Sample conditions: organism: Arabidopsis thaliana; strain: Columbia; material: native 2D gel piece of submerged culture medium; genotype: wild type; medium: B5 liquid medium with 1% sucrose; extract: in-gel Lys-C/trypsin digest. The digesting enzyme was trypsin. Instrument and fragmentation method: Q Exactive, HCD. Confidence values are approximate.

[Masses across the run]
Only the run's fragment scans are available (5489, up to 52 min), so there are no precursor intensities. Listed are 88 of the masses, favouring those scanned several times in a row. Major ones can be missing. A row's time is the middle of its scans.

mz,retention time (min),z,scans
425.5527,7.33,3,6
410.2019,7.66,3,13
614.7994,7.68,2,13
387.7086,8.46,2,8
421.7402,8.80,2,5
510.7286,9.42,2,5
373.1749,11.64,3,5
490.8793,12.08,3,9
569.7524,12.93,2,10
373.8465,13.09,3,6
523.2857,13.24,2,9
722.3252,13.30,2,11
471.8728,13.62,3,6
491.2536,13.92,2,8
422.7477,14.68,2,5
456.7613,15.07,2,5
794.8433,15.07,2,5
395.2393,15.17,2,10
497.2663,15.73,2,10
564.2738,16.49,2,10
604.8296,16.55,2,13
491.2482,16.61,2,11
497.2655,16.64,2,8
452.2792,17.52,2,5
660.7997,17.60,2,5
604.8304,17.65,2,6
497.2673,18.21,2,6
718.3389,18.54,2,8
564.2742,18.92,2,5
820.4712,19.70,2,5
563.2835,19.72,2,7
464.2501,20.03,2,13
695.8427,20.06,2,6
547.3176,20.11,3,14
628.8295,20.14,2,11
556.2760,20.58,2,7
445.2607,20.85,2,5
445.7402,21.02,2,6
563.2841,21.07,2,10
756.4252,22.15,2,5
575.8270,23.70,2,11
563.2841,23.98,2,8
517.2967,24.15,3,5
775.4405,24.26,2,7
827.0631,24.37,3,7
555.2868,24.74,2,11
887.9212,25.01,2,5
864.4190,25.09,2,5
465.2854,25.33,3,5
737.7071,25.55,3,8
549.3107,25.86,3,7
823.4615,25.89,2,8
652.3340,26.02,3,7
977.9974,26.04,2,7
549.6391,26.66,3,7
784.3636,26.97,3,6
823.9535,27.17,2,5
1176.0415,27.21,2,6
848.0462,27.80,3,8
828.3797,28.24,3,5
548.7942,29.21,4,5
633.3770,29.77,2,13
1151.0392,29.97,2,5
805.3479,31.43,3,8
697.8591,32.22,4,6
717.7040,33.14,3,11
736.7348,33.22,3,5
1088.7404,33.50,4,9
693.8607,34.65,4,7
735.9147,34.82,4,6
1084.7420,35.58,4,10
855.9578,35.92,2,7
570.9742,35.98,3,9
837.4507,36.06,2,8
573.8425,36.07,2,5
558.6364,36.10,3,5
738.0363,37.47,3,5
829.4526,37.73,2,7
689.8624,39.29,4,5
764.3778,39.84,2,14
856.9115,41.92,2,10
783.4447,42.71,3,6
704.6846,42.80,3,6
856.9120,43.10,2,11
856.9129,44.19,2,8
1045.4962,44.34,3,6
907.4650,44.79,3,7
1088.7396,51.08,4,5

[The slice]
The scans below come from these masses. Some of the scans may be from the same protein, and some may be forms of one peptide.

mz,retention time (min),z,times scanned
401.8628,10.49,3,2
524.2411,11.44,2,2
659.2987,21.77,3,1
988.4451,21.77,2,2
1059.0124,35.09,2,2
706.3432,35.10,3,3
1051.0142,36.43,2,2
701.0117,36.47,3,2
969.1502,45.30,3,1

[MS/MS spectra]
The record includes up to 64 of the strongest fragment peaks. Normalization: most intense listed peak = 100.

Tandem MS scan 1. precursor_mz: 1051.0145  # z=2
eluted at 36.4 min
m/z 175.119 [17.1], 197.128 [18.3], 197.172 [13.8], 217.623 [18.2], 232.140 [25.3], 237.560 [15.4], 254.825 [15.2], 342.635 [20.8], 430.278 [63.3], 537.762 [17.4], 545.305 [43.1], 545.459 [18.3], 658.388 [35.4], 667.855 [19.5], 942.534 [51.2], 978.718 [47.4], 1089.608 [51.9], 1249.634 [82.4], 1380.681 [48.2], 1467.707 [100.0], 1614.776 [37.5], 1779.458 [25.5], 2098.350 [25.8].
Ranked matches:
#1 ITANSFSMC(+57.02)FGNIIDVVGR (confidence 0.99)
From: Eukaryotic aspartyl protease family protein (At3g51330, Q84WU7, Arabidopsis thaliana)
Peak assignments: 175.119 is y1, 232.140 is y2, 430.278 is y4, 545.305 is y5, 658.388 is y6, 942.534 is y9, 1089.608 is y10, 1249.634 is y11, 1380.681 is y12, 1467.707 is y13, 1614.776 is y14, 197.128 is b2-H2O

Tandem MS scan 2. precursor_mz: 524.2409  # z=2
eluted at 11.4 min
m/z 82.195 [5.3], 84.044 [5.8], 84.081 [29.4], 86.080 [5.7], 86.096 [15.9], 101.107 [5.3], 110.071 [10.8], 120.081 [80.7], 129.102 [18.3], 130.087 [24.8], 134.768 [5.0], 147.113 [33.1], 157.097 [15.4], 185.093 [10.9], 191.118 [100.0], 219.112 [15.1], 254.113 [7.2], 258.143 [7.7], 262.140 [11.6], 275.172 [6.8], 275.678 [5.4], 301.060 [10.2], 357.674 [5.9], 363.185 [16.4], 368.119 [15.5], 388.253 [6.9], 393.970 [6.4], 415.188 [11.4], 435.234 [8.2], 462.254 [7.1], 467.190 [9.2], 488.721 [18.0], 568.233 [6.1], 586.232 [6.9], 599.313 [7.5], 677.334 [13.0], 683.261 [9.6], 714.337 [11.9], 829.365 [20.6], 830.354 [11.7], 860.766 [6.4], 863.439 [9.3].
Ranked matches:
#1 AFDDHVTDK (confidence 0.99)
From: Eukaryotic aspartyl protease family protein (At3g51330, Q84WU7, Arabidopsis thaliana)
Peak assignments: 147.113 is y1, 262.140 is y2, 363.185 is y3, 462.254 is y4, 599.313 is y5, 714.337 is y6, 357.674 is y6++, 829.365 is y7, 415.188 is y7++, 488.721 is y8++, 219.112 is b2, 586.232 is b5, 129.102 is y1-H2O, 130.087 is y1-NH3, 191.118 is a2, 368.119 is internal DDH, 467.190 is internal DDHV, 84.081 is K-NH3 immonium, 101.107 is K immonium, 110.071 is H immonium, 120.081 is F immonium

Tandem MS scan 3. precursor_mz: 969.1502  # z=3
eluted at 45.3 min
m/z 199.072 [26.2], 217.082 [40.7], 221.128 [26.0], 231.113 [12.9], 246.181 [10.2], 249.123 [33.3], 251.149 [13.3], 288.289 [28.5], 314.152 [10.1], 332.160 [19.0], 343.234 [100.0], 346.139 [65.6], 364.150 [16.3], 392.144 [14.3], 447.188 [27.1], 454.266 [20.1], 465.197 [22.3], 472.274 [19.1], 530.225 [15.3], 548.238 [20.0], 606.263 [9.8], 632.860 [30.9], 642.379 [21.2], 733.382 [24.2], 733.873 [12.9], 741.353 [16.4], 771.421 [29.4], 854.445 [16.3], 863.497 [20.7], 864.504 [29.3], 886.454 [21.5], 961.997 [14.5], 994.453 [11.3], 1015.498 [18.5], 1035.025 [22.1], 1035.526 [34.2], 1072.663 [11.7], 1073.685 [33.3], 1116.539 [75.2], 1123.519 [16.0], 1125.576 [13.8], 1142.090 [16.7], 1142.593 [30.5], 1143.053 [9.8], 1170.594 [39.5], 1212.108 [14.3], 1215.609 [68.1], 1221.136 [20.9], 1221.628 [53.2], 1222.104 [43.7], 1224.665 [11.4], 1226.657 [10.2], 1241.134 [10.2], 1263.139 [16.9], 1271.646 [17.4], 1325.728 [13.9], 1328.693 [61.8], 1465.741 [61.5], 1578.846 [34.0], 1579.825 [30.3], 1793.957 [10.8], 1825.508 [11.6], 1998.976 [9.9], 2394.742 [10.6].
Ranked matches:
#1 DTFTTGTLFEDVLHLVTEDEGLEPVK (confidence 0.99)
From: Eukaryotic aspartyl protease family protein (At3g51330, Q84WU7, Arabidopsis thaliana)
Peak assignments: 246.181 is y2, 343.234 is y3, 472.274 is y4, 642.379 is y6, 771.421 is y7, 886.454 is y8, 1015.498 is y9, 1116.539 is y10, 1215.609 is y11, 1328.693 is y12, 1465.741 is y13, 733.382 is y13++, 1578.846 is y14, 1035.025 is y18++, 1142.090 is y20++, 1170.594 is y21++, 1221.136 is y22++, 1271.646 is y23++, 217.082 is b2, 364.150 is b3, 465.197 is b4, 454.266 is y4-H2O, 1212.108 is y22-H2O++, 1263.139 is y23-NH3++, 199.072 is b2-H2O, 346.139 is b3-H2O, 447.188 is b4-H2O, 548.238 is b5-H2O, 1123.519 is b20-H2O++, 221.128 is internal TF-CO, 231.113 is internal TF-H2O, 249.123 is internal TF, 251.149 is internal LH, 392.144 is internal FED, 1035.526 is y18++ iso1, 1142.593 is y20++ iso1, 1221.628 is y22++ iso1

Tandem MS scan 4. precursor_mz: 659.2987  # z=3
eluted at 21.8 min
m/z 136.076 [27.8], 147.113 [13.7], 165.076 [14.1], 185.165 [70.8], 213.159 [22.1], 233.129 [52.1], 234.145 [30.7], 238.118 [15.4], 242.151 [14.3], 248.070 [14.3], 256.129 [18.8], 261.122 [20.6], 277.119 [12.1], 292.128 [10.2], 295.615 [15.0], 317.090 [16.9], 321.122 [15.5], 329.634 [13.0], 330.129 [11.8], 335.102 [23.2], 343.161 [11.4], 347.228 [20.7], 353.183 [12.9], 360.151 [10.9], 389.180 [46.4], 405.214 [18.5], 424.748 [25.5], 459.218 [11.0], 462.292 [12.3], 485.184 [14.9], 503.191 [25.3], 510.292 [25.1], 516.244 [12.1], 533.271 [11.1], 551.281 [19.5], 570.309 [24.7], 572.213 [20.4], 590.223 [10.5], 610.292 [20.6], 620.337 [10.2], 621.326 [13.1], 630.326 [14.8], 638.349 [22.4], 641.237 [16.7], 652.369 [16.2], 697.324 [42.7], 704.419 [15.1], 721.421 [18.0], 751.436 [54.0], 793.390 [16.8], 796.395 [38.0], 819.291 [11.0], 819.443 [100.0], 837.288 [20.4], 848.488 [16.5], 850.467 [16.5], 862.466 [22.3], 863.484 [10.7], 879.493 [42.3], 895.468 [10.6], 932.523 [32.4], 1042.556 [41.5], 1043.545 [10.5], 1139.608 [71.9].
Ranked matches:
#1 C(+57.02)SSPASSC(+57.02)PYQIQYLSK (confidence 0.99)
From: Eukaryotic aspartyl protease family protein (At3g51330, Q84WU7, Arabidopsis thaliana)
Peak assignments: 147.113 is y1, 234.145 is y2, 347.228 is y3, 510.292 is y4, 638.349 is y5, 751.436 is y6, 879.493 is y7, 1042.556 is y8, 1139.608 is y9, 570.309 is y9++, 248.070 is b2, 335.102 is b3, 503.191 is b5, 590.223 is b6, 837.288 is b8, 620.337 is y5-H2O, 621.326 is y5-NH3, 862.466 is y7-NH3, 317.090 is b3-H2O, 485.184 is b5-H2O, 572.213 is b6-H2O, 238.118 is internal SPA-H2O, 256.129 is internal SPA, 343.161 is internal SSPA, 389.180 is internal PYQ, 405.214 is internal YQI, 533.271 is internal YQIQ, 630.326 is internal PYQIQ, 793.390 is internal PYQIQY, 136.076 is Y immonium
Likely co-fragmented peptide: FETVVSGETQVVSGTNYR, charge 3, m/z 658.33; its peaks: 277.119 is b2, 610.292 is y5, 697.324 is y6, 796.395 is y7, 895.468 is y8

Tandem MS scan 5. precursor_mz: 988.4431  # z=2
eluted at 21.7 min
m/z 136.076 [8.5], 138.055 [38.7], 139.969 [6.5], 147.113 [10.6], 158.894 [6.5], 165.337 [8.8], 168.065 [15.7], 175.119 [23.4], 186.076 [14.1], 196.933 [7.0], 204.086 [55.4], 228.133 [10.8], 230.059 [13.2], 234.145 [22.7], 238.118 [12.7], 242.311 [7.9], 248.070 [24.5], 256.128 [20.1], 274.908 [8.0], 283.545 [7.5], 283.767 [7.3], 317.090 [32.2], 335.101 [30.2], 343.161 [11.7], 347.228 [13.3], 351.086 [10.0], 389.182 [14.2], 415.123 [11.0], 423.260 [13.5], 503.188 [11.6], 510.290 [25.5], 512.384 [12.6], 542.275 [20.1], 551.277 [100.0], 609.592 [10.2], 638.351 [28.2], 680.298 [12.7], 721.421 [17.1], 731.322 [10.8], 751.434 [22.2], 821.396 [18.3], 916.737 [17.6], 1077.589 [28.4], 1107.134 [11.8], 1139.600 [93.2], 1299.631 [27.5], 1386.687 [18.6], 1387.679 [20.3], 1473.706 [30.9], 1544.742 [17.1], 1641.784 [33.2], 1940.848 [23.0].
Same neutral mass as scan 4, at another charge and at about the same time. Shared peaks include that scan's b5, y1, y2, y3, y4, y5, y6 and y9.
Ranked matches:
#1 C(+57.02)SSPASSC(+57.02)PYQIQYLSK (confidence 0.90)
From: Eukaryotic aspartyl protease family protein (At3g51330, Q84WU7, Arabidopsis thaliana)
Peak assignments: 147.113 is y1, 234.145 is y2, 347.228 is y3, 510.290 is y4, 638.351 is y5, 751.434 is y6, 1139.600 is y9, 1299.631 is y10, 1386.687 is y11, 1473.706 is y12, 1544.742 is y13, 1641.784 is y14, 821.396 is y14++, 248.070 is b2, 335.101 is b3, 503.188 is b5, 230.059 is b2-H2O, 317.090 is b3-H2O, 238.118 is internal SPA-H2O, 256.128 is internal SPA, 343.161 is internal SSPA, 389.182 is internal PYQ, 136.076 is Y immonium, 1387.679 is y11 iso1

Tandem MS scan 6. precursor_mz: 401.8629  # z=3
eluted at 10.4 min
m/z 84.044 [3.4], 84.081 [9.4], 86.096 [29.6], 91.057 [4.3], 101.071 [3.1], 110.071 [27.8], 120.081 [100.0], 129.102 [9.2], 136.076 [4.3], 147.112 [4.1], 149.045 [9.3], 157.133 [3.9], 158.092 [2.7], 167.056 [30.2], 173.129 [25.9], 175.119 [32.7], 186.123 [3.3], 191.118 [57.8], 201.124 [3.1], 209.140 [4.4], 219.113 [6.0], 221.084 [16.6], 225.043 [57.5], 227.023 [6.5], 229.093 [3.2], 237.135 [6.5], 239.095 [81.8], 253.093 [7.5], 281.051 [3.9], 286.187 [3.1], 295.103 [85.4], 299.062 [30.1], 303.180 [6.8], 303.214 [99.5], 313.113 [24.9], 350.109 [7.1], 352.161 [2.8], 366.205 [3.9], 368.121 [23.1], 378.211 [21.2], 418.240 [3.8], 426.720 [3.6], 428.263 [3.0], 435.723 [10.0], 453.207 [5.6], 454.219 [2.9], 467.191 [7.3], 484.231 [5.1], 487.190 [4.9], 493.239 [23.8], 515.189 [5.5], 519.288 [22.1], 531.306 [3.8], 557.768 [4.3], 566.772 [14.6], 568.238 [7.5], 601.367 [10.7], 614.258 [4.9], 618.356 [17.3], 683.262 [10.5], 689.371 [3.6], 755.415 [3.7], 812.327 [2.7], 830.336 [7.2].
Relative to scan 2, the neutral mass is about 156.10 Da heavier. Recurring here: scan 2's b2. Moved by the same mass: scan 2's y1 to 303.214 (y2 here), y2 to 418.240 (y3 here), y3 to 519.288 (y4 here), y4 to 618.356 (y5 here), y5 to 755.415 (y6 here).
Ranked matches:
#1 AFDDHVTDKR (confidence 0.99)
From: Eukaryotic aspartyl protease family protein (At3g51330, Q84WU7, Arabidopsis thaliana)
Peak assignments: 175.119 is y1, 303.214 is y2, 418.240 is y3, 519.288 is y4, 618.356 is y5, 755.415 is y6, 378.211 is y6++, 435.723 is y7++, 493.239 is y8++, 566.772 is y9++, 219.113 is b2, 158.092 is y1-NH3, 286.187 is y2-NH3, 426.720 is y7-H2O++, 484.231 is y8-H2O++, 557.768 is y9-H2O++, 191.118 is a2, 173.129 is internal VT-CO, 201.124 is internal VT, 209.140 is internal HV-CO, 237.135 is internal HV, 253.093 is internal DH, 352.161 is internal DHV, 368.121 is internal DDH, 453.207 is internal DHVT, 467.191 is internal DDHV, 515.189 is internal FDDH, 84.081 is K-NH3 immonium, 110.071 is H immonium, 120.081 is F immonium

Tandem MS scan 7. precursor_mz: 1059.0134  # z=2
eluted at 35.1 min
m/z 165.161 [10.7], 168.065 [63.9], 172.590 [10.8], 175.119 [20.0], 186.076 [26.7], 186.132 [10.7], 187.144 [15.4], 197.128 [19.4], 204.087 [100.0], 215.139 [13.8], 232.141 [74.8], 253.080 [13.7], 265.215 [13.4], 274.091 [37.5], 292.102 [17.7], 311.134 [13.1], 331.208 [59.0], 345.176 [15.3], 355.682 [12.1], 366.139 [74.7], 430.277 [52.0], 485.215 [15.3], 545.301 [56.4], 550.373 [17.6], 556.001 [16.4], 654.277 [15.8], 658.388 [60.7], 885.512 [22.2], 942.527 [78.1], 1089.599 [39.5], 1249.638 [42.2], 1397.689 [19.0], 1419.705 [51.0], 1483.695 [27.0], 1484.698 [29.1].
Compared with scan 1, the neutral mass is about 16.00 Da heavier. Recurring here: scan 1's y1, y2, y4, y5, y6, y9, y10 and y11. Shifted by that mass: scan 1's y13 to 1483.695.
Ranked matches:
#1 ITANSFSM(+15.99)C(+57.02)FGNIIDVVGR (confidence 0.99)
From: Eukaryotic aspartyl protease family protein (At3g51330, Q84WU7, Arabidopsis thaliana)
Peak assignments: 175.119 is y1, 232.141 is y2, 331.208 is y3, 430.277 is y4, 545.301 is y5, 658.388 is y6, 885.512 is y8, 942.527 is y9, 1089.599 is y10, 1249.638 is y11, 1483.695 is y13, 215.139 is b2, 1419.705 is y13-CH4SO, 197.128 is b2-H2O, 187.144 is a2, 1484.698 is y13 iso1

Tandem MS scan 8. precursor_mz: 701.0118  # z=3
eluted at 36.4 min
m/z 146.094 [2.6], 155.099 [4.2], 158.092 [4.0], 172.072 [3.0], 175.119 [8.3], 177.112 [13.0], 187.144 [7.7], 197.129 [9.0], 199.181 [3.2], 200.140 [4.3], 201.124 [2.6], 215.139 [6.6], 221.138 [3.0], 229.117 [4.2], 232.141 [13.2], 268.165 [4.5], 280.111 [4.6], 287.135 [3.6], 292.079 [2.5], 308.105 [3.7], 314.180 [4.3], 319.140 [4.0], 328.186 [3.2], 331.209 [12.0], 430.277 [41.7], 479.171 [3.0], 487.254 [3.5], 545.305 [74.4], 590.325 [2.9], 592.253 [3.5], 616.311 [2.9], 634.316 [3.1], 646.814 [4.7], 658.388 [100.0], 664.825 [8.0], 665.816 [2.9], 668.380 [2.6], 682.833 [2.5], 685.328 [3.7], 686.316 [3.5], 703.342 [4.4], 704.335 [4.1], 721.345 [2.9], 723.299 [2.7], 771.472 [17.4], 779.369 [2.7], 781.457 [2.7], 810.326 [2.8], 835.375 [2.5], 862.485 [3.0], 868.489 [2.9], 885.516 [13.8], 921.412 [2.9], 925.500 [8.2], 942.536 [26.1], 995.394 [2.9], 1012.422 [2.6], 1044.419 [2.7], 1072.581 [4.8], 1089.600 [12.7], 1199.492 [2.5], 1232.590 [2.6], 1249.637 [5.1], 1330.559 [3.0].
Same neutral mass as scan 1, in a different charge state and at about the same time. The peaks in common include that scan's y1, y2, y4, y5, y6, y9, y10 and y11.
Ranked matches:
#1 ITANSFSMC(+57.02)FGNIIDVVGR (confidence 0.99)
From: Eukaryotic aspartyl protease family protein (At3g51330, Q84WU7, Arabidopsis thaliana)
Peak assignments: 175.119 is y1, 232.141 is y2, 331.209 is y3, 430.277 is y4, 545.305 is y5, 658.388 is y6, 771.472 is y7, 885.516 is y8, 942.536 is y9, 1089.600 is y10, 1249.637 is y11, 215.139 is b2, 487.254 is b5, 634.316 is b6, 721.345 is b7, 1012.422 is b9, 1330.559 is b12, 158.092 is y1-NH3, 314.180 is y3-NH3, 868.489 is y8-NH3, 925.500 is y9-NH3, 1072.581 is y10-NH3, 197.129 is b2-H2O, 268.165 is b3-H2O, 616.311 is b6-H2O, 703.342 is b7-H2O, 995.394 is b9-NH3, 1199.492 is b11-NH3, 187.144 is a2, 172.072 is internal GN, 201.124 is internal ID-CO, 229.117 is internal ID, 280.111 is internal C(+57.02)F-CO, 287.135 is internal TAN, 292.079 is internal MC(+57.02), 308.105 is internal C(+57.02)F, 319.140 is internal FGN, 328.186 is internal IDV, 479.171 is internal C(+57.02)FGN

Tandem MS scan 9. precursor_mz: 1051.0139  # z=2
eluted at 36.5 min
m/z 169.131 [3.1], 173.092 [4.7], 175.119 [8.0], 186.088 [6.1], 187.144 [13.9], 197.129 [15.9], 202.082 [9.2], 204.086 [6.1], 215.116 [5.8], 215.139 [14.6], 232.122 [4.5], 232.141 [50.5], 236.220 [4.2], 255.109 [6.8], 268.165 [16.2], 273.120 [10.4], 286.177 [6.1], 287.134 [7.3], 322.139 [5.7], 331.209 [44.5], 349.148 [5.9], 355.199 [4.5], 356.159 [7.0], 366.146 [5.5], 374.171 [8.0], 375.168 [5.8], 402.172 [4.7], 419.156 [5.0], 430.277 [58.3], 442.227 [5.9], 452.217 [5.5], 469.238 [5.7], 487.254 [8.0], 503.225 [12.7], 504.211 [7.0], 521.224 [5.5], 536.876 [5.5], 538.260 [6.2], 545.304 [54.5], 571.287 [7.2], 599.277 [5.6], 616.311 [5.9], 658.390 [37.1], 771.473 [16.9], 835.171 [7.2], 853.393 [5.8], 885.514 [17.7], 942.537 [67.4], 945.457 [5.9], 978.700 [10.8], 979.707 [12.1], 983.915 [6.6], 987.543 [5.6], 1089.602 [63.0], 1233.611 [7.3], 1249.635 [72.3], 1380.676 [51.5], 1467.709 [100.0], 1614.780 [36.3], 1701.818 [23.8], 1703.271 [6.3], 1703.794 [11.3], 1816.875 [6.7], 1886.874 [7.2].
The same neutral mass as scan 8, at another charge and at about the same time. Recurring here: scan 8's y4, y5, y6, y7, y8, y9, y10 and y11.
Ranked matches:
#1 ITANSFSMC(+57.02)FGNIIDVVGR (confidence 0.99)
From: Eukaryotic aspartyl protease family protein (At3g51330, Q84WU7, Arabidopsis thaliana)
Peak assignments: 175.119 is y1, 232.141 is y2, 331.209 is y3, 430.277 is y4, 545.304 is y5, 658.390 is y6, 771.473 is y7, 885.514 is y8, 942.537 is y9, 1089.602 is y10, 1249.635 is y11, 1380.676 is y12, 1467.709 is y13, 1614.780 is y14, 1701.818 is y15, 1886.874 is y17, 215.139 is b2, 286.177 is b3, 487.254 is b5, 215.116 is y2-NH3, 197.129 is b2-H2O, 268.165 is b3-H2O, 469.238 is b5-H2O, 616.311 is b6-H2O, 187.144 is a2, 173.092 is internal TA, 186.088 is internal AN, 202.082 is internal NS, 255.109 is internal ANS-H2O, 273.120 is internal ANS, 287.134 is internal TAN, 322.139 is internal SFS, 349.148 is internal NSF, 366.146 is internal FSM

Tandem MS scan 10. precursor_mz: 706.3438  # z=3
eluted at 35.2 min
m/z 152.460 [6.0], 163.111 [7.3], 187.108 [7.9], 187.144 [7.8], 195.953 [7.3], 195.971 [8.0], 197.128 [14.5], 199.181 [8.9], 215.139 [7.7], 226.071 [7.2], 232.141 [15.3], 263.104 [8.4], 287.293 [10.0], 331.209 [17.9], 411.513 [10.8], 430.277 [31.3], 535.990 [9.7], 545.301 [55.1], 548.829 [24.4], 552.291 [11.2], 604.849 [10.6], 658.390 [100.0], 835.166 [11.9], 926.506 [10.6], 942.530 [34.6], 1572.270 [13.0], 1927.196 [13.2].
The same neutral mass as scan 7, in a different charge state and at about the same time. The peaks in common include that scan's b2, y2, y3, y4, y5, y6 and y9.
Ranked matches:
#1 ITANSFSM(+15.99)C(+57.02)FGNIIDVVGR (confidence 0.90)
From: Eukaryotic aspartyl protease family protein (At3g51330, Q84WU7, Arabidopsis thaliana)
Peak assignments: 232.141 is y2, 331.209 is y3, 430.277 is y4, 545.301 is y5, 658.390 is y6, 942.530 is y9, 215.139 is b2, 197.128 is b2-H2O, 187.144 is a2

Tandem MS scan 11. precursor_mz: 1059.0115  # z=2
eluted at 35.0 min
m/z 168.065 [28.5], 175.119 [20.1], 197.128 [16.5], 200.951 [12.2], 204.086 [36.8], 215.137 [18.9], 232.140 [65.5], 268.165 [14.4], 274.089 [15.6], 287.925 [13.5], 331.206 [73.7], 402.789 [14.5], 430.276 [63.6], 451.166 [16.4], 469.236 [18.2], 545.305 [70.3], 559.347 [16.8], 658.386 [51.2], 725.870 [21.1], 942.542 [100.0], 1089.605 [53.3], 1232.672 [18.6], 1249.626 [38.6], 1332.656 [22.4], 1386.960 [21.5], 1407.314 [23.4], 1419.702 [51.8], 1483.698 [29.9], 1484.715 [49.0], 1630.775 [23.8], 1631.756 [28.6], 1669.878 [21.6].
Same neutral mass as scan 10, in a different charge state and at about the same time. Shared peaks include scan 10's b2, y2, y3, y4, y5, y6 and y9.
Ranked matches:
#1 ITANSFSM(+15.99)C(+57.02)FGNIIDVVGR (confidence 0.99)
From: Eukaryotic aspartyl protease family protein (At3g51330, Q84WU7, Arabidopsis thaliana)
Peak assignments: 175.119 is y1, 232.140 is y2, 331.206 is y3, 430.276 is y4, 545.305 is y5, 658.386 is y6, 942.542 is y9, 1089.605 is y10, 1249.626 is y11, 1483.698 is y13, 1630.775 is y14, 215.137 is b2, 1419.702 is y13-CH4SO, 197.128 is b2-H2O, 268.165 is b3-H2O, 469.236 is b5-H2O

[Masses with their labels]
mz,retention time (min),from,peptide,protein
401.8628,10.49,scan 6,AFDDHVTDKR,Eukaryotic aspartyl protease family protein (Q84WU7)
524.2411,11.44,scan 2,AFDDHVTDK,Eukaryotic aspartyl protease family protein (Q84WU7)
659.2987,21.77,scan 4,C(+57.02)SSPASSC(+57.02)PYQIQYLSK,Eukaryotic aspartyl protease family protein (Q84WU7)
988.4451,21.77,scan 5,C(+57.02)SSPASSC(+57.02)PYQIQYLSK,Eukaryotic aspartyl protease family protein (Q84WU7)
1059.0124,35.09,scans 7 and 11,ITANSFSM(+15.99)C(+57.02)FGNIIDVVGR,Eukaryotic aspartyl protease family protein (Q84WU7)
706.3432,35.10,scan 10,ITANSFSM(+15.99)C(+57.02)FGNIIDVVGR,Eukaryotic aspartyl protease family protein (Q84WU7)
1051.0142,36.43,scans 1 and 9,ITANSFSMC(+57.02)FGNIIDVVGR,Eukaryotic aspartyl protease family protein (Q84WU7)
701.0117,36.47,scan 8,ITANSFSMC(+57.02)FGNIIDVVGR,Eukaryotic aspartyl protease family protein (Q84WU7)
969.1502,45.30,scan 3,DTFTTGTLFEDVLHLVTEDEGLEPVK,Eukaryotic aspartyl protease family protein (Q84WU7)

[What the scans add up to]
- Scans 1, 2, 3, 4, 5, 6, 7, 8, 9, 10 and 11: 5 peptides of Eukaryotic aspartyl protease family protein (At3g51330, Q84WU7, Arabidopsis thaliana). These scans cover residues 178-220, 263-281 and 348-357 of its 529 residues.